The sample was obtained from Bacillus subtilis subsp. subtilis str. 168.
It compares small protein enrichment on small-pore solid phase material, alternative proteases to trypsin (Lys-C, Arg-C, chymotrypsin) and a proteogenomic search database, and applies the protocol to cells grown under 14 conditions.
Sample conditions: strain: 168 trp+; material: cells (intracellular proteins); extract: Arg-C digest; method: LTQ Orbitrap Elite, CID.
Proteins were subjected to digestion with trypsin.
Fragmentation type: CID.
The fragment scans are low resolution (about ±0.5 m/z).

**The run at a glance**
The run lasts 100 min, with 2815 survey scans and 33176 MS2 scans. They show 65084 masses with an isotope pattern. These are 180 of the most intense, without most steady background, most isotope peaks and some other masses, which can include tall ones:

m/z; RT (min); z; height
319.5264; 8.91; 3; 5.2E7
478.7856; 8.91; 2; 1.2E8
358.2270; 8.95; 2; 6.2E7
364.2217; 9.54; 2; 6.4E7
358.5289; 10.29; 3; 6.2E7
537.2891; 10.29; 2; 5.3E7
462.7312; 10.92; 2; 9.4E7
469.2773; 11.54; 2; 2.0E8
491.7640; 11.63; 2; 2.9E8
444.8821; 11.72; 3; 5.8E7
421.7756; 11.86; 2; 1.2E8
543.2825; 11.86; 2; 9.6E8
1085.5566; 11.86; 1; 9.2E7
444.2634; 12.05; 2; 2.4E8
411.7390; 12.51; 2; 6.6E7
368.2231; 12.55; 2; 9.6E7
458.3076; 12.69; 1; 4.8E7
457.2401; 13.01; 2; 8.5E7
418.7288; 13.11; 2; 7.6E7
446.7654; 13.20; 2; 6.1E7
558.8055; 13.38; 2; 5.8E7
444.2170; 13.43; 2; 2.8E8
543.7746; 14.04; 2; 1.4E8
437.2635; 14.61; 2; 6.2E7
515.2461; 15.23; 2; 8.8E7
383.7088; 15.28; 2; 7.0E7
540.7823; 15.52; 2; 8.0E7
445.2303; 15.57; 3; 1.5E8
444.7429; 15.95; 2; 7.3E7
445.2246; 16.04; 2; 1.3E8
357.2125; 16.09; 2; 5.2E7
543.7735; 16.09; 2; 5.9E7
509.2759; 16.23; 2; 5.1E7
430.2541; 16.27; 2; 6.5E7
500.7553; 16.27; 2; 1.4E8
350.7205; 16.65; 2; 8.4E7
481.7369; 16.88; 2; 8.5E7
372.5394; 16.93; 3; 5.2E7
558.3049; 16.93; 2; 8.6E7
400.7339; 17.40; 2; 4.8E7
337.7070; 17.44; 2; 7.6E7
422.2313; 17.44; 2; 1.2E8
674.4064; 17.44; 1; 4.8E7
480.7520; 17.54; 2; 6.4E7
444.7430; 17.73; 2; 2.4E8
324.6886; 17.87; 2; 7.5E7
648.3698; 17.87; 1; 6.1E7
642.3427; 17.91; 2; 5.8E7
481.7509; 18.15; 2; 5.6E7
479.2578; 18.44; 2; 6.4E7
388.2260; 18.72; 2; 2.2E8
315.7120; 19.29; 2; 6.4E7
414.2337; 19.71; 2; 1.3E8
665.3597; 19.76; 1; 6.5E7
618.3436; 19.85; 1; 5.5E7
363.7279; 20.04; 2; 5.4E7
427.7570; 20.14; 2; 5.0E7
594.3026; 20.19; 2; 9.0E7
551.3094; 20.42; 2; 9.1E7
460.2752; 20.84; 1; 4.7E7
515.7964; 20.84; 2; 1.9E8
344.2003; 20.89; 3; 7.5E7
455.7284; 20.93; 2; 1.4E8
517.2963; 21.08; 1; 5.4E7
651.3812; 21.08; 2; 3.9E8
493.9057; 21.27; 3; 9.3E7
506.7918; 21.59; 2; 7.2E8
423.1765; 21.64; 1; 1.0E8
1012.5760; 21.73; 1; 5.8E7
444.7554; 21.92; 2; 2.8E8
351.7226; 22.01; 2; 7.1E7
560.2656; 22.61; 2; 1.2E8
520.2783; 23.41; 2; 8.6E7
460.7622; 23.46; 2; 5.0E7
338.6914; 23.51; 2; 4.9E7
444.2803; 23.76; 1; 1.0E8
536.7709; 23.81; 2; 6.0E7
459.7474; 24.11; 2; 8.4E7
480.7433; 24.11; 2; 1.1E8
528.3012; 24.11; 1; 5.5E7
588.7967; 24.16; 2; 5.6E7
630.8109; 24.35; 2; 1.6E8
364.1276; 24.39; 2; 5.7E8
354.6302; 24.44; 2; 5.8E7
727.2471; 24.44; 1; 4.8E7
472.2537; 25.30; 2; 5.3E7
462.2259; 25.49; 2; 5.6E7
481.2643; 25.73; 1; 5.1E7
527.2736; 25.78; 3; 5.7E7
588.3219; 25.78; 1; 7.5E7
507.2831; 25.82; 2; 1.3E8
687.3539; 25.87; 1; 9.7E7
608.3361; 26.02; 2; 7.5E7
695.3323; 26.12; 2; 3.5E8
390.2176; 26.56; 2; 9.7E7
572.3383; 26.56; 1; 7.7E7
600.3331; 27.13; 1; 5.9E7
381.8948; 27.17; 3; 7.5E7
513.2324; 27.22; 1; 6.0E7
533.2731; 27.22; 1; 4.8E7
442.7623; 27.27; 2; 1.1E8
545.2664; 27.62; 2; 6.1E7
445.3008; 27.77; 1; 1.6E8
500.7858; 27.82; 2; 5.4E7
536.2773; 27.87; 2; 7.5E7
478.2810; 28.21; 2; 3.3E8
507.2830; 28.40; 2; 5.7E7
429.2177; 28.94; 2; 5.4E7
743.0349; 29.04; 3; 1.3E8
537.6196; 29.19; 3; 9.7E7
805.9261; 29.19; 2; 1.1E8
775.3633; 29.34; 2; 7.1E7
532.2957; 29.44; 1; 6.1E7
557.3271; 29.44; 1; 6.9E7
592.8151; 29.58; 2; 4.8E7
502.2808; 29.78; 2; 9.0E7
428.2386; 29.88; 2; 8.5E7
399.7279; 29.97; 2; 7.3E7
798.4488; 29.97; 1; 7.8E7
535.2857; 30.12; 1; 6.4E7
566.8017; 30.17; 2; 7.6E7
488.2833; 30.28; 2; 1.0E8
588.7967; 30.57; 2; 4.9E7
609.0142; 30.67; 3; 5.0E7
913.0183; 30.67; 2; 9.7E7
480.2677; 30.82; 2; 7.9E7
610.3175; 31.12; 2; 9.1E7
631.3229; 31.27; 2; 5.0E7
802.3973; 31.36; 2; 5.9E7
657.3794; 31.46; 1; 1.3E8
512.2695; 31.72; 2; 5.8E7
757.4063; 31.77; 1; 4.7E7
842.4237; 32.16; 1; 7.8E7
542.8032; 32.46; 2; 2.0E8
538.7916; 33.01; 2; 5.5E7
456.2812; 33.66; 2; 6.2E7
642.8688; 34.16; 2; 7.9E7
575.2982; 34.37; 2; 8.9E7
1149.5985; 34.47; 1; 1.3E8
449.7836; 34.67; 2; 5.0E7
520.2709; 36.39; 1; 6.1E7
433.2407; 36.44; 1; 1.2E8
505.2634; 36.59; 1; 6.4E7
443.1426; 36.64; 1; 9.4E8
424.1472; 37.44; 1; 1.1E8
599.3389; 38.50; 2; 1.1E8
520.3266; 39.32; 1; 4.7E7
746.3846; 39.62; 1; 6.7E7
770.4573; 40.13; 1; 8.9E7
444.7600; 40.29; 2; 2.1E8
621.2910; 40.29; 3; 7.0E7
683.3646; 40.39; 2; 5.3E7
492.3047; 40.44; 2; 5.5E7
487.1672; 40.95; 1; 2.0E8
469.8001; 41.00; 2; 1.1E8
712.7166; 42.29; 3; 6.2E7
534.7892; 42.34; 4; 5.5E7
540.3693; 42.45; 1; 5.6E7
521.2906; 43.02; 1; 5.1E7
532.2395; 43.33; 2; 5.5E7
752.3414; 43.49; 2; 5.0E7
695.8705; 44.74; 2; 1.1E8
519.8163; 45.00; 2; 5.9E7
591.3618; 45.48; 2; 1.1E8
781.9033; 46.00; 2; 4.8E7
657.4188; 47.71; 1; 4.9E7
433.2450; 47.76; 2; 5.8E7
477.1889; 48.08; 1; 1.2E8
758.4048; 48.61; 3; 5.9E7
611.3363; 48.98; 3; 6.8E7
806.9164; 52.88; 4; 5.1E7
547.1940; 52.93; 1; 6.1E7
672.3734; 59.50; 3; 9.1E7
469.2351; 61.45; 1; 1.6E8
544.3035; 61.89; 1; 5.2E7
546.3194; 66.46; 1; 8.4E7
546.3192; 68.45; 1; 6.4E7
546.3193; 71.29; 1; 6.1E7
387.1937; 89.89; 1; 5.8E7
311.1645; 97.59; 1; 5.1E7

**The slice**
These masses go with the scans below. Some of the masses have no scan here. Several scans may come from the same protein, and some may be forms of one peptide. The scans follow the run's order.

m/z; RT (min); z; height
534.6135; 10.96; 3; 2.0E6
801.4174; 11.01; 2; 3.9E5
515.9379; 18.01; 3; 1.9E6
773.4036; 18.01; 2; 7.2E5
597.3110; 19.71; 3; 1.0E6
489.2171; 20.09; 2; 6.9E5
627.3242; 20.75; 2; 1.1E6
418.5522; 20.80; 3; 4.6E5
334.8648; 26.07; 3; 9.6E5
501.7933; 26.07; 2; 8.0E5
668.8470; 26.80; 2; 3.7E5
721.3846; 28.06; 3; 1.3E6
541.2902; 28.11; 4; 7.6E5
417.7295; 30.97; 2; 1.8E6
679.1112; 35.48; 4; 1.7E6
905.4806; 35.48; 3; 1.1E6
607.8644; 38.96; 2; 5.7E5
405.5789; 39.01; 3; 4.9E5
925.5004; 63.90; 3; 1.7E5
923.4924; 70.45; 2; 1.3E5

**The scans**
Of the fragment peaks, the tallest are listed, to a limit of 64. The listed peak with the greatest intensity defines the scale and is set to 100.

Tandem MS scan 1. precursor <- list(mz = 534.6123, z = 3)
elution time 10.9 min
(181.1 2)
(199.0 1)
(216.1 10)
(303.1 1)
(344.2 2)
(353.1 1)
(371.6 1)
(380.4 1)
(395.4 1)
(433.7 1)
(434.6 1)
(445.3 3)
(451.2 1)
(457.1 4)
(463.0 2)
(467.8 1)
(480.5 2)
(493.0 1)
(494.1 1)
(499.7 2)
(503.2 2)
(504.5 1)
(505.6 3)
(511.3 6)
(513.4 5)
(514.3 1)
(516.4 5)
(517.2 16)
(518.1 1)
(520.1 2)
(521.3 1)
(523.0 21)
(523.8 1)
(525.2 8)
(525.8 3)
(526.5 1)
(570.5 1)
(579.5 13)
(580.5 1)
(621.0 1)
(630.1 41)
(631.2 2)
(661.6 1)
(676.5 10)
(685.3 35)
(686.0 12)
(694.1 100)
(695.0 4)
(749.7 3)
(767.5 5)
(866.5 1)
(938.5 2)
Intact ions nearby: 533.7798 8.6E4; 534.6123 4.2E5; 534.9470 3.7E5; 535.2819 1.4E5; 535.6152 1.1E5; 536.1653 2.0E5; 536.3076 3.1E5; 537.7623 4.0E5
Assignment: SQQTTPAEQKSLQR, near certain
From: Uncharacterized protein YxjG (yxjG, P42318)
Marked peaks: 694.1 y12^2 | 630.1 y11^2 | 685.3 y12-18^2 or y12-17^2 | 579.5 y10^2 | 216.1 b2 | 445.3 b4 | 344.2 b3

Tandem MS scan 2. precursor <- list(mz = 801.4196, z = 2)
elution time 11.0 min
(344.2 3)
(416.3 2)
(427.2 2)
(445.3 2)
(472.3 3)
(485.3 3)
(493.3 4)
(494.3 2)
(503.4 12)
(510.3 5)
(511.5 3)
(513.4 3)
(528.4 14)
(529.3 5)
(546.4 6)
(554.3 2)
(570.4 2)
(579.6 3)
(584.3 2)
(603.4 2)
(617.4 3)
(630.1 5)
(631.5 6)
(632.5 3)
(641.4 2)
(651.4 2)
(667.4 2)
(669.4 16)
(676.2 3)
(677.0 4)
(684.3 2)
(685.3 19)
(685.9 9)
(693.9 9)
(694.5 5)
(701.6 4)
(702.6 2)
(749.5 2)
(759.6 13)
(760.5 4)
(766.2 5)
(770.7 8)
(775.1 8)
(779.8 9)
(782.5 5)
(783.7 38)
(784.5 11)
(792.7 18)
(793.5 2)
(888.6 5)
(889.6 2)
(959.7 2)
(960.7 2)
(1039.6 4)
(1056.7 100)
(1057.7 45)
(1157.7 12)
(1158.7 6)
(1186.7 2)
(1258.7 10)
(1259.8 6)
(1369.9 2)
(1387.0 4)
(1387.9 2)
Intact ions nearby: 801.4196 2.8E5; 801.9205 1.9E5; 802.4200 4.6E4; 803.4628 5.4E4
The same neutral mass as scan 1, in a different charge state and at about the same time. The peaks in common include that scan's b3, b4, y10^2, y11^2 and y12^2.
Assignment: SQQTTPAEQKSLQR, near certain
From: Uncharacterized protein YxjG (yxjG, P42318)
Marked peaks: 1056.7 y9 | 1057.7 y9 13C | 792.7 p-18^2 | 528.4 b5-18 | 759.6 y6 | 503.4 y4 | 1157.7 y10 | 1258.7 y11 | 693.9 y12^2 | 1259.8 y11 13C | 631.5 y5 | 546.4 b5 | 630.1 y11^2 | 888.6 y7 | 760.5 y6 13C | 1039.6 y9-17 | 579.6 y10^2 | 485.3 y4-18 | 632.5 y5 13C | 344.2 b3 | 427.2 b4-18 | 959.7 y8 | 445.3 b4 | 416.3 y3 | 960.7 y8 13C | 889.6 y7 13C | 1186.7 b11

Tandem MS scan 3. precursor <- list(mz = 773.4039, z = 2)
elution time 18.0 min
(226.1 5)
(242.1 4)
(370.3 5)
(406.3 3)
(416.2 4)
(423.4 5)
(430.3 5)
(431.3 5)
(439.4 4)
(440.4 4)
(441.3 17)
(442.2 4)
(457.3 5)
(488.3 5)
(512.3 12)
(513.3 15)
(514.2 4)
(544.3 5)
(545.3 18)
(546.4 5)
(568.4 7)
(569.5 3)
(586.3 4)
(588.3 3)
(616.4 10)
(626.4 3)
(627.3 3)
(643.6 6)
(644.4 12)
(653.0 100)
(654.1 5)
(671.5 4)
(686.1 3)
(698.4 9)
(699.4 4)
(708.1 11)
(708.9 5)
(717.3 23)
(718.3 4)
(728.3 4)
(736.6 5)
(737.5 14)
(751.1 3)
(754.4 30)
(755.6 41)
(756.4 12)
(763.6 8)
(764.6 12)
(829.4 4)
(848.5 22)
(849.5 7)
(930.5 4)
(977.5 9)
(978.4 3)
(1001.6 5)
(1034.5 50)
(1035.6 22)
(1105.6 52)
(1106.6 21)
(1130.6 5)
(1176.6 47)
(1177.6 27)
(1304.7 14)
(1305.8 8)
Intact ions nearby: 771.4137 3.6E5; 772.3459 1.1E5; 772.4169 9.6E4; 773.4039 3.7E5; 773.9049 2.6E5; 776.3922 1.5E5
Assignment: LQKAAGEMTAEQLR, near certain
From: Uncharacterized protein YxjG (yxjG, P42318)
Marked peaks: 653.0 y12^2 | 1105.6 y10 | 1034.5 y9 | 1176.6 y11 | 1177.6 y11 13C | 717.3 y6 or y13^2 | 1035.6 y9 13C | 848.5 y7 | 1106.6 y10 13C | 545.3 y4 | 441.3 b4 | 1304.7 y12 | 512.3 b5 | 764.6 p-18^2 | 708.1 y13-18^2 | 616.4 y5 | 977.5 y8 | 698.4 b7 | 1305.8 y12 13C | 849.5 y7 13C | 546.4 y4 13C | 423.4 b4-18 | 1001.6 b10 | 370.3 b3 | 1130.6 b11 | 242.1 b2 | 829.4 b8 | 416.2 y3 | 442.2 b4 13C | 930.5 b9 | 978.4 y8 13C

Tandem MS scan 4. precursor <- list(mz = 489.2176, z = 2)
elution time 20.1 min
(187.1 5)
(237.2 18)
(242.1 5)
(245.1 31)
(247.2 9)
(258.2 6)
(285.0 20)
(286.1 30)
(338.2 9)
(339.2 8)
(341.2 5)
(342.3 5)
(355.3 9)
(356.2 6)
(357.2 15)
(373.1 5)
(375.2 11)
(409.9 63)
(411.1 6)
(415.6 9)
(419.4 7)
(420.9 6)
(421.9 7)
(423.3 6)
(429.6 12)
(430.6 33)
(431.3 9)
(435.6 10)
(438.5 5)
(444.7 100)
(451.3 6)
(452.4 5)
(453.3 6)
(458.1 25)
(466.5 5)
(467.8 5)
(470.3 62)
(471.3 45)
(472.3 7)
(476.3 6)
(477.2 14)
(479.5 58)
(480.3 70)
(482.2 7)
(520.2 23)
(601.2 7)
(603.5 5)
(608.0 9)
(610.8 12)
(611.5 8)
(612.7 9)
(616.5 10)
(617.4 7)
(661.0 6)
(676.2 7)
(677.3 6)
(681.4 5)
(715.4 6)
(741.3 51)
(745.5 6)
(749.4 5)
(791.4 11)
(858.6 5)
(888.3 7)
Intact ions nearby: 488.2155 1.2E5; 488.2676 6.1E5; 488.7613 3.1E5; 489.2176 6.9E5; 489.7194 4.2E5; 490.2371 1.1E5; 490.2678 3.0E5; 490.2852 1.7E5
Assignment: ADDRPGEFA, near certain
From: Putative cysteine protease YraA (yraA, O06006)
Marked peaks: 444.7 b8^2 or y8-18^2 | 480.3 p-18^2 | 741.3 b7 | 458.1 b4 | 520.2 y5 | 285.0 b3-17 | 237.2 y2 | 791.4 y7 | 423.3 y4 | 187.1 b2

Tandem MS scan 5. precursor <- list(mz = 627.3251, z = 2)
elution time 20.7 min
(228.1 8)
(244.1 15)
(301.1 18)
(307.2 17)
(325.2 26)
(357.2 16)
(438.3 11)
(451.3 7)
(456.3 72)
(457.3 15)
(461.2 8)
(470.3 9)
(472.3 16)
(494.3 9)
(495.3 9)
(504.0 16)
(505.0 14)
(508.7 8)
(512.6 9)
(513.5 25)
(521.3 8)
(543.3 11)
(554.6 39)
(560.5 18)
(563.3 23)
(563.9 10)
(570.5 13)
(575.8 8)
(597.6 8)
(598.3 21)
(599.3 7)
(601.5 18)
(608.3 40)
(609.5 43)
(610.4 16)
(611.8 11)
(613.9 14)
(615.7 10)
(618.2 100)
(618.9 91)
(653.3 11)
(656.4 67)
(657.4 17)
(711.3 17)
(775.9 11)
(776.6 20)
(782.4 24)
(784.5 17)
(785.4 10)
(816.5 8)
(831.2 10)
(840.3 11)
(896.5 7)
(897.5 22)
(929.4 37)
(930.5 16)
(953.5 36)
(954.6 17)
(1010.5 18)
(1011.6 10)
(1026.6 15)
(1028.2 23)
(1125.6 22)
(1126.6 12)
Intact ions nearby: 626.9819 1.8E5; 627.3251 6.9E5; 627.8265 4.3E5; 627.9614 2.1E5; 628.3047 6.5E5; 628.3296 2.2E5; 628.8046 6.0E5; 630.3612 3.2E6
Assignment: KPVFAIC(cam)HGPQ, near certain
From: Putative cysteine protease YraA (yraA, O06006) (or a close relative)
Marked peaks: 618.2 p-18^2 | 656.4 b6 | 554.6 b10^2 | 929.4 y8 | 953.5 b8 | 325.2 b3 | 782.4 y7 | 563.3 y10^2 | 1125.6 y10 | 598.3 y5 | 301.1 y3 | 1010.5 b9 | 657.4 b6 13C | 954.6 b8 13C | 711.3 y6 | 307.2 b3-18 | 472.3 b4 | 930.5 y8 13C | 244.1 y2 | 1126.6 y10 13C | 438.3 y4 | 543.3 b5 | 1011.6 b9 13C | 816.5 b7 | 599.3 y5 13C

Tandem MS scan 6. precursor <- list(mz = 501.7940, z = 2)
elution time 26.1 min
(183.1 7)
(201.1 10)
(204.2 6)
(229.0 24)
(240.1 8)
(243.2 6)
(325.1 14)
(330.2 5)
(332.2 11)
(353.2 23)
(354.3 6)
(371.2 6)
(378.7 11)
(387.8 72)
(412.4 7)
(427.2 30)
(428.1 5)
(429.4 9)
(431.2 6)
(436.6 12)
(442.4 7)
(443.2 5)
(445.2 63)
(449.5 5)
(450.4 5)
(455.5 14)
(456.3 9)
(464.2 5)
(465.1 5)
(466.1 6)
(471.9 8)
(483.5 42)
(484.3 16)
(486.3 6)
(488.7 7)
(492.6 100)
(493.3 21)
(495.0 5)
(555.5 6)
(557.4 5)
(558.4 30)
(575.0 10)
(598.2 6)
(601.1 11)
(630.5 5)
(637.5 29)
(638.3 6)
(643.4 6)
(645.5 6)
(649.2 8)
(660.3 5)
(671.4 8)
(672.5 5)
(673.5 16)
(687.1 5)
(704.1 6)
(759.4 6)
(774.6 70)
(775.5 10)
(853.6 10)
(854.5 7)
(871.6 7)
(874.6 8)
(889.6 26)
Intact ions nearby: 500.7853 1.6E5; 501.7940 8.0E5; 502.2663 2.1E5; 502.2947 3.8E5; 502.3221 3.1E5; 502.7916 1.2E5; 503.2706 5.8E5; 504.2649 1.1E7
Assignment: IDTDLLKGK, near certain
From: Putative cysteine protease YraA (yraA, O06006)
Marked peaks: 492.6 p-18^2 | 387.8 y7^2 | 774.6 y7 | 445.2 y4 or b4 | 427.2 b4-18 | 558.4 y5 | 889.6 y8 | 229.0 b2 | 673.5 y6 | 332.2 y3 | 201.1 a2 | 775.5 y7 13C | 671.4 b6 | 871.6 y8-18 | 643.4 a6 | 204.2 y2 | 428.1 b4-18 13C | 330.2 b3

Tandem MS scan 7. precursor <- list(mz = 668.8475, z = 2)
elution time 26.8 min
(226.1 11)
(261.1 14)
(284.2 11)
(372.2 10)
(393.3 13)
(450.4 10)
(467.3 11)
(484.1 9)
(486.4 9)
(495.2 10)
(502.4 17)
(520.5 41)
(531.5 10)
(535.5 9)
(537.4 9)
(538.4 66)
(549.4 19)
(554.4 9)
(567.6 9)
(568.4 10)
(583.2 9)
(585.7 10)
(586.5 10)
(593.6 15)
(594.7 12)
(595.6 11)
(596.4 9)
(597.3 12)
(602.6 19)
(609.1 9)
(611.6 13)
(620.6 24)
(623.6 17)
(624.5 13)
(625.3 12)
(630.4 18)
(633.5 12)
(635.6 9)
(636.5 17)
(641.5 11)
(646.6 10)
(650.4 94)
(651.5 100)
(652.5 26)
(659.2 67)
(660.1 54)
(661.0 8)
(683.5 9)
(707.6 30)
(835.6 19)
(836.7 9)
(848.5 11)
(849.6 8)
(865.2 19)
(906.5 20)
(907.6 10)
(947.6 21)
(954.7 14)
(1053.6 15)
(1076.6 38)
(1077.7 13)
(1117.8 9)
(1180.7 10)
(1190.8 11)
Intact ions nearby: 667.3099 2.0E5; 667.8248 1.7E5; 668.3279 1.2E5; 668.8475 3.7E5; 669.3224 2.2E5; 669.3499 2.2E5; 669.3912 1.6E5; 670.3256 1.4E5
Assignment: PGEFAKAFVENK, near certain
From: Putative cysteine protease YraA (yraA, O06006)
Marked peaks: 1076.6 b10 | 707.6 y6 | 620.6 y11^2 | 947.6 b9 | 906.5 y8 | 835.6 y7 | 630.4 b6 | 636.5 y5 | 502.4 b5 | 1053.6 y9 | 261.1 y2 | 1077.7 b10 13C | 284.2 b3 | 1190.8 b11 | 848.5 b8 | 372.2 y3-18 | 907.6 y8 13C | 683.5 b7-18 | 836.7 y7 13C

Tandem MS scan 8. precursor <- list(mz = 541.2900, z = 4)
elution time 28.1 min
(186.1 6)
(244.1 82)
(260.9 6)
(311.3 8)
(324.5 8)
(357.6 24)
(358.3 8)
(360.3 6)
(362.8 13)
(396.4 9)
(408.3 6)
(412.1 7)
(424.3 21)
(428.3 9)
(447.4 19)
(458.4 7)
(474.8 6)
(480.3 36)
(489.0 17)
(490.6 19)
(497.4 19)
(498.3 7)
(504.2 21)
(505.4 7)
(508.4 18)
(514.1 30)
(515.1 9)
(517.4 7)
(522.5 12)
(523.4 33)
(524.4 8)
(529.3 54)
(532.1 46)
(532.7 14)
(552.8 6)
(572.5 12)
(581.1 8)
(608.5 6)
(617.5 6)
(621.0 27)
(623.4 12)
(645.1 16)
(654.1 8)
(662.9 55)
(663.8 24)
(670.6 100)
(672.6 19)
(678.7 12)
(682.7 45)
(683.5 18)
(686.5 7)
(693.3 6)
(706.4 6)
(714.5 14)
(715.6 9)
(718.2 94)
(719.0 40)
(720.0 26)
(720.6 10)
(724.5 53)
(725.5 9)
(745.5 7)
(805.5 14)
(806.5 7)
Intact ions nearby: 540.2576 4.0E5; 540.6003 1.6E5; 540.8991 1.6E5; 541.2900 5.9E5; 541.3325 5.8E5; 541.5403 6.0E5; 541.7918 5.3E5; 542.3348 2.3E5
Assignment: IVEKQKETGLNVVTDGEFR, near certain
From: Uncharacterized protein YxjG (yxjG, P42318)
Marked peaks: 670.6 b12^2 | 724.5 y6 | 480.3 b13^3 | 621.0 b11^2 | 508.4 y4 | 805.5 y7-18 | 362.8 y6^2 | 623.4 y5 | 522.5 y14^3 | 725.5 y6 13C | 428.3 b7^2 | 806.5 y7-18 13C | 706.4 y6-18

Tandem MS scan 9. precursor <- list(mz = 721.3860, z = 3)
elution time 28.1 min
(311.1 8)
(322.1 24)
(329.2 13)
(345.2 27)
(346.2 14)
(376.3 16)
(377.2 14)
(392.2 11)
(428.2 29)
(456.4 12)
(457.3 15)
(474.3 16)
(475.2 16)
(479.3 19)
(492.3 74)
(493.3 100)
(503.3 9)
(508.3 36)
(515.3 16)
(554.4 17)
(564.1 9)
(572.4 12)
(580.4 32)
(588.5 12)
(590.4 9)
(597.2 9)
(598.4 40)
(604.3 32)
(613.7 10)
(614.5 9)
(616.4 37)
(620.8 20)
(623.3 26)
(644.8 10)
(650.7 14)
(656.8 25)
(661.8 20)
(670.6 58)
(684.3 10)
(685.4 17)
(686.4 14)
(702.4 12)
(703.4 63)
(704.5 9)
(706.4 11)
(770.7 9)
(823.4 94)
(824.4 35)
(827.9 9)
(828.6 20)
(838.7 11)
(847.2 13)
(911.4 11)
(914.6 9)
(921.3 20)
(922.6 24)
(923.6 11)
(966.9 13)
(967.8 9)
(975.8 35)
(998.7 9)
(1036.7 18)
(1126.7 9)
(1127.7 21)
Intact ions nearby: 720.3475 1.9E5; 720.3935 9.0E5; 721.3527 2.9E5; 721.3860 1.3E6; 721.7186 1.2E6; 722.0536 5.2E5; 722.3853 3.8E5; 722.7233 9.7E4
Same neutral mass as scan 8, in a different charge state and at about the same time. The peaks in common include scan 8's b7^2, b11^2, b12^2, y4 and y5.
Assignment: IVEKQKETGLNVVTDGEFR, near certain
From: Uncharacterized protein YxjG (yxjG, P42318)
Marked peaks: 823.4 y7 | 670.6 b12^2 | 598.4 b5 | 508.3 y4 | 824.4 y7 13C | 975.8 y17^2 | 604.3 y11^2 | 580.4 b5-18 | 428.2 b7^2 | 623.3 y5 | 922.6 y8 | 322.1 y2 | 620.8 b11^2 | 921.3 b17^2 | 1036.7 y9 | 847.2 y15^2 | 923.6 y8 13C | 564.1 b10^2 | 827.9 b15^2 | 1126.7 b10 | 770.7 b14^2

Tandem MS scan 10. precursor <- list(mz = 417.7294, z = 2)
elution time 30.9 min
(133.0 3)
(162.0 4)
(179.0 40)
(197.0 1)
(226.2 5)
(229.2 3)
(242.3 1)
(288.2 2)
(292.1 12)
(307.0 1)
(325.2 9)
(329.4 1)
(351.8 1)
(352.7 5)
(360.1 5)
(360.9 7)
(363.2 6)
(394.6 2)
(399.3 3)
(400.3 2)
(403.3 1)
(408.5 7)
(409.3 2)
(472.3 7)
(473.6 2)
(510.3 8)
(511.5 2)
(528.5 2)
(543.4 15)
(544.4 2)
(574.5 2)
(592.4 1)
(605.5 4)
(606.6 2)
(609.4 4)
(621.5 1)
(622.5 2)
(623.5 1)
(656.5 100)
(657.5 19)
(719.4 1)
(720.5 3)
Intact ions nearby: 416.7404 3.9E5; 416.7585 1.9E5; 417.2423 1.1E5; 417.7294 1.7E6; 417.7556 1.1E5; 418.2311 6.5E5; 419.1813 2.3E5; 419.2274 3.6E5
Compared with scan 5, the neutral mass is about 419.19 Da lighter. Recurring here: scan 5's b3, b4, b5 and b6. Shifted by that mass: that scan's y5 to 179.0 (y1 here), y6 to 292.1 (y2 here), y7 to 363.2 (y3 here), y8 to 510.3 (y4 here).
Assignment: KPVFAIC(cam), near certain
From: Putative cysteine protease YraA (yraA, O06006) (or a close relative)
Marked peaks: 656.5 b6 | 179.0 y1 | 657.5 b6 13C | 543.4 b5 | 292.1 y2 | 325.2 b3 | 510.3 y4 | 472.3 b4 | 363.2 y3 | 226.2 b2 | 609.4 y5 | 544.4 b5 13C | 511.5 y4 13C

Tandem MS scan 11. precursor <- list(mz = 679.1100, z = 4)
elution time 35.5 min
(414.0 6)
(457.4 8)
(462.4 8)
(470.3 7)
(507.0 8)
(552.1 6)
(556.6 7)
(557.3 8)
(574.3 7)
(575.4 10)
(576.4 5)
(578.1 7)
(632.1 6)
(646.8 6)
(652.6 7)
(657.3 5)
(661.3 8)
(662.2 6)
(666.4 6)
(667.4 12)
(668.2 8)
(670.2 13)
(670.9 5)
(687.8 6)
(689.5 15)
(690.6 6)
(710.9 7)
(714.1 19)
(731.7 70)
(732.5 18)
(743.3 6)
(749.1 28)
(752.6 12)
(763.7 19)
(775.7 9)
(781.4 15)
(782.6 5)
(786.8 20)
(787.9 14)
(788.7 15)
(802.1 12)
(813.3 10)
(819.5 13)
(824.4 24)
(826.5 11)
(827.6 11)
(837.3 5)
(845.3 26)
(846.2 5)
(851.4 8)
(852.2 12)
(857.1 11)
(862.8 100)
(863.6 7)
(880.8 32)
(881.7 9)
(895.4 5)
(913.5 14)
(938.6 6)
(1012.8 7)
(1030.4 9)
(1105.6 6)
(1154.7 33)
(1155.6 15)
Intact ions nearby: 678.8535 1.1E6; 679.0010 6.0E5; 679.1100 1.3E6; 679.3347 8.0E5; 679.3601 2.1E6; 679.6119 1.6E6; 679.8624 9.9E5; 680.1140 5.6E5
Assignment: KDLINAGANYKDAEVVVSHNIVTSR, near certain
From: Putative cysteine protease YraA (yraA, O06006)
Marked peaks: 862.8 y24^3 | 749.1 y21^3 | 824.4 y23^3 | 786.8 y22^3 | 763.7 y14^2 | 714.1 b20^3 | 689.5 y6 | 913.5 y8 | 802.1 b15^2 | 752.6 b14^2 | 826.5 y7 | 575.4 y5 | 1030.4 y19^2 | 457.4 y8^2 | 851.4 b16^2 | 557.3 y5-18 | 462.4 y4 | 507.0 y9^2 | 470.3 b4 | 652.6 b12^2 | 690.6 y6 13C | 895.4 y8-18 | 576.4 y5 13C

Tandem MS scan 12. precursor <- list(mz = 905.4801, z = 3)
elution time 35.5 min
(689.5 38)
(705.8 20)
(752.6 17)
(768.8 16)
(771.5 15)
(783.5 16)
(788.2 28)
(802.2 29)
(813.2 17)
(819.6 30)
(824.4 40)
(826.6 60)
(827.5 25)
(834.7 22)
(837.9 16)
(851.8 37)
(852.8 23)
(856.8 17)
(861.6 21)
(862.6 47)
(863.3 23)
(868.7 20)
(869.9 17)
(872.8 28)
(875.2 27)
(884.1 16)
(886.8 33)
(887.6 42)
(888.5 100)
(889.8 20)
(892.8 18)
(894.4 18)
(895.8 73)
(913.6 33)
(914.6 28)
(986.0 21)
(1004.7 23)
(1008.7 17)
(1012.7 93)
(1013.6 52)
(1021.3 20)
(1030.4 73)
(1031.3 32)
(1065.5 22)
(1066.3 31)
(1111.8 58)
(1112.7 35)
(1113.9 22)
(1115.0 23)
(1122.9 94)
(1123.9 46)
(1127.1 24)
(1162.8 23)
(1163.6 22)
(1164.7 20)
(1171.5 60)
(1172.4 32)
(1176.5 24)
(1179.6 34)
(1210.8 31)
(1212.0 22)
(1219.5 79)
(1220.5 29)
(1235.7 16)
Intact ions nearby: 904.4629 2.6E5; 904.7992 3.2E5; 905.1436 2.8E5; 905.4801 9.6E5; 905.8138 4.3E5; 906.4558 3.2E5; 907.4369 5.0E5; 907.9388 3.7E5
Assignment: KDLINAGAN(deam)YKDAEVVVSHNIVTSR, toss-up; KDLIN(deam)AGANYKDAEVVVSHNIVTSR, long shot; KDLINAGANYKDAEVVVSHNIVTSR via the M+1 peak, long shot
From: Putative cysteine protease YraA (yraA, O06006)
Marked peaks, assuming the first: 1012.7 y9 | 826.6 y7 | 1111.8 y10 | 689.5 y6 | 1112.7 y10 13C | 1179.6 y22^2 | 913.6 y8 | 1210.8 y11 | 1066.3 y20^2 | 1004.7 b19-18^2 | 1212.0 y11 13C | 783.5 b8

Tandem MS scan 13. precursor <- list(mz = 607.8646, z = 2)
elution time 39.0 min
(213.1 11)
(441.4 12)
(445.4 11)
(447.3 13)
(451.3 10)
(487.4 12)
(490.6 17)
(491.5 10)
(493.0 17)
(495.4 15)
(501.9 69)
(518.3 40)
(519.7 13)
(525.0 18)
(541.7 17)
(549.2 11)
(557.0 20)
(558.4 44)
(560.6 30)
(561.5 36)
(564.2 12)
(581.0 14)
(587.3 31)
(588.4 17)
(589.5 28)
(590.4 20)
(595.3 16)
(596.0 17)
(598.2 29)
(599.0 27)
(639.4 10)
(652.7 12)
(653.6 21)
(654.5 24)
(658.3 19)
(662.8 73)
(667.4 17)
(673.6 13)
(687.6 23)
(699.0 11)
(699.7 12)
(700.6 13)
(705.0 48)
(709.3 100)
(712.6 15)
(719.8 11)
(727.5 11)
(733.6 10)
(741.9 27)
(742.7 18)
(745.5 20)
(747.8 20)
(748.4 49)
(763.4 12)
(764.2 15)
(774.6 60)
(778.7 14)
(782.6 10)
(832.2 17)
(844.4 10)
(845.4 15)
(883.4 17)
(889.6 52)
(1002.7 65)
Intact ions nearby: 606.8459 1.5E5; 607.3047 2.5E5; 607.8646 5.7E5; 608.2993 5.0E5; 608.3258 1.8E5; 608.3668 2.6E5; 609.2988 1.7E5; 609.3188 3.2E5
Compared with scan 6, the neutral mass is about 212.14 Da heavier. Recurring here: scan 6's y5, y6, y7 and y8. Shifted by that mass: scan 6's b2 to 441.4 (b4 here), b6 to 883.4 (b8 here).
Assignment: VLIDTDLLKGK, near certain
From: Putative cysteine protease YraA (yraA, O06006)
Marked peaks: 501.9 y9^2 | 1002.7 y9 | 774.6 y7 | 889.6 y8 | 558.4 y5 | 883.4 b8 | 673.6 y6 | 441.4 b4 | 213.1 b2 | 445.4 y4 | 639.4 b6-18

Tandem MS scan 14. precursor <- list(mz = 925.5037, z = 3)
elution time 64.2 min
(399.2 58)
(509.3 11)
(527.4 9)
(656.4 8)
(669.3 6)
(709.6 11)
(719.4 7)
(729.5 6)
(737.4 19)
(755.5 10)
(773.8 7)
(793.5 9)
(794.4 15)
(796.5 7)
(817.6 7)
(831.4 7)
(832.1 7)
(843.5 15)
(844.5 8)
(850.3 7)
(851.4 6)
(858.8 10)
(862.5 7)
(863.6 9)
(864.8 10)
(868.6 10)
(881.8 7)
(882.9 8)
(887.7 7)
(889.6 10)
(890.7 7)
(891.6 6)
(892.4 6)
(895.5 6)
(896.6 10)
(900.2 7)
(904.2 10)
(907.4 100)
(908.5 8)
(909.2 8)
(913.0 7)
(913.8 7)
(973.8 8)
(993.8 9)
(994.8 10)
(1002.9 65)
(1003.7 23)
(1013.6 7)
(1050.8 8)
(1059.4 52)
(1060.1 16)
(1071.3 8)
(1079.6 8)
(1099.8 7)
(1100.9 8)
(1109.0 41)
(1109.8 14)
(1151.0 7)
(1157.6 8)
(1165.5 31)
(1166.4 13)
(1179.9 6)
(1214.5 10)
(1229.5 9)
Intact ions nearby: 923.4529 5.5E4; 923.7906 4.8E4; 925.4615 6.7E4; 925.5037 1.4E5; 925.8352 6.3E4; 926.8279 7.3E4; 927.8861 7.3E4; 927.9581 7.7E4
Assignment: SDLQLVLGLVTSKFGELENPDDVKR via the M+2 peak, very likely
From: Uncharacterized protein YxjG (yxjG, P42318)
Marked peaks: 1002.9 y18^2 | 1059.4 y19^2 | 1109.0 y20^2 | 1165.5 y21^2 | 843.5 y7 | 1214.5 y10 | 1229.5 y22^2 | 656.4 b6 | 1071.3 b20^2 | 817.6 y14^2 | 729.5 y6

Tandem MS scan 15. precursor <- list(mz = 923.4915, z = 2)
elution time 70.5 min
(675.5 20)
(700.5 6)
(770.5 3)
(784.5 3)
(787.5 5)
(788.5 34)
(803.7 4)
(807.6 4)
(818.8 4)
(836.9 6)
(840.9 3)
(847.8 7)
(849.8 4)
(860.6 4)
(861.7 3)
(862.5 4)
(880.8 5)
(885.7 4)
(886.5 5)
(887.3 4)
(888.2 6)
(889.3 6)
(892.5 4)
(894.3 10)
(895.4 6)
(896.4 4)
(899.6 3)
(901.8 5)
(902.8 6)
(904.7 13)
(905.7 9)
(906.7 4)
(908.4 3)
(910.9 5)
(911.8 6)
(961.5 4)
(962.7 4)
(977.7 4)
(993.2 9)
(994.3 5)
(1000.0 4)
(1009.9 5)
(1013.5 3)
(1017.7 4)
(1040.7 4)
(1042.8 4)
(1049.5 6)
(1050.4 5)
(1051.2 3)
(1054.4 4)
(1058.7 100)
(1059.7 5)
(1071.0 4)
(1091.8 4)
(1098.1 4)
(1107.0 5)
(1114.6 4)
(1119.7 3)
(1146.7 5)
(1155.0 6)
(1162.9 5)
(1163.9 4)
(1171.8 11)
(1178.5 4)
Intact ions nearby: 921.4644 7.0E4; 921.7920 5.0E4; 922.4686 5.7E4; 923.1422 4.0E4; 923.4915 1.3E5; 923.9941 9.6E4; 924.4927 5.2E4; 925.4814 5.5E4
Assignment: DFDALLIPGGFSPDLLR, likely
From: Putative cysteine protease YraA (yraA, O06006), if the peptide is right
Marked peaks: 1058.7 y10 | 788.5 b7 | 675.5 b6 | 904.7 y8 | 1171.8 y11 | 905.7 y8 13C | 700.5 y6 | 1059.7 y10 13C | 1146.7 b11 | 885.7 b8 | 770.5 b7-18

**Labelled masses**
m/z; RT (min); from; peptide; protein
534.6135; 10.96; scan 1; SQQTTPAEQKSLQR; yxjG
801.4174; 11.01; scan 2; SQQTTPAEQKSLQR; yxjG
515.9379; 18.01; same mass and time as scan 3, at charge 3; LQKAAGEMTAEQLR; yxjG
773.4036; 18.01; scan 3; LQKAAGEMTAEQLR; yxjG
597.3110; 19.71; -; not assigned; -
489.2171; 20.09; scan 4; ADDRPGEFA; yraA
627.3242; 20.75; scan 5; KPVFAIC(cam)HGPQ; yraA (or a close relative)
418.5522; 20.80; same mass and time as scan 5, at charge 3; KPVFAIC(cam)HGPQ; yraA (or a close relative)
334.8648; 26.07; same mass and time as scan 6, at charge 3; IDTDLLKGK; yraA
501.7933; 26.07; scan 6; IDTDLLKGK; yraA
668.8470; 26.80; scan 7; PGEFAKAFVENK; yraA
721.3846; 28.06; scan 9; IVEKQKETGLNVVTDGEFR; yxjG
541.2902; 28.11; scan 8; IVEKQKETGLNVVTDGEFR; yxjG
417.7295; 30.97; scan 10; KPVFAIC(cam); yraA (or a close relative)
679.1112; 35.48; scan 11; KDLINAGANYKDAEVVVSHNIVTSR; yraA
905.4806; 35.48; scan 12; KDLINAGAN(deam)YKDAEVVVSHNIVTSR (modification uncertain); yraA
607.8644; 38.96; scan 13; VLIDTDLLKGK; yraA
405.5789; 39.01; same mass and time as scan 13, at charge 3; VLIDTDLLKGK; yraA
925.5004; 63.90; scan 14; SDLQLVLGLVTSKFGELENPDDVKR via the M+2 peak; yxjG
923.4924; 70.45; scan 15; DFDALLIPGGFSPDLLR (uncertain); yraA, if the peptide is right

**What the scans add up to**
- Scans 1, 2, 3, 8, 9 and 14: 4 peptides of Uncharacterized protein YxjG (yxjG, P42318). These scans cover residues 2-15, 39-52, 62-80 and 302-326 of its 378 residues.
- Scans 4, 5, 6, 7, 10, 11, 12 and 13: 7 peptides of Putative cysteine protease YraA (yraA, O06006). These scans cover residues 81-118 and 128-152 of its 169 residues. 2 of the peptides could also come from a close relative. Scan 15 may belong here too.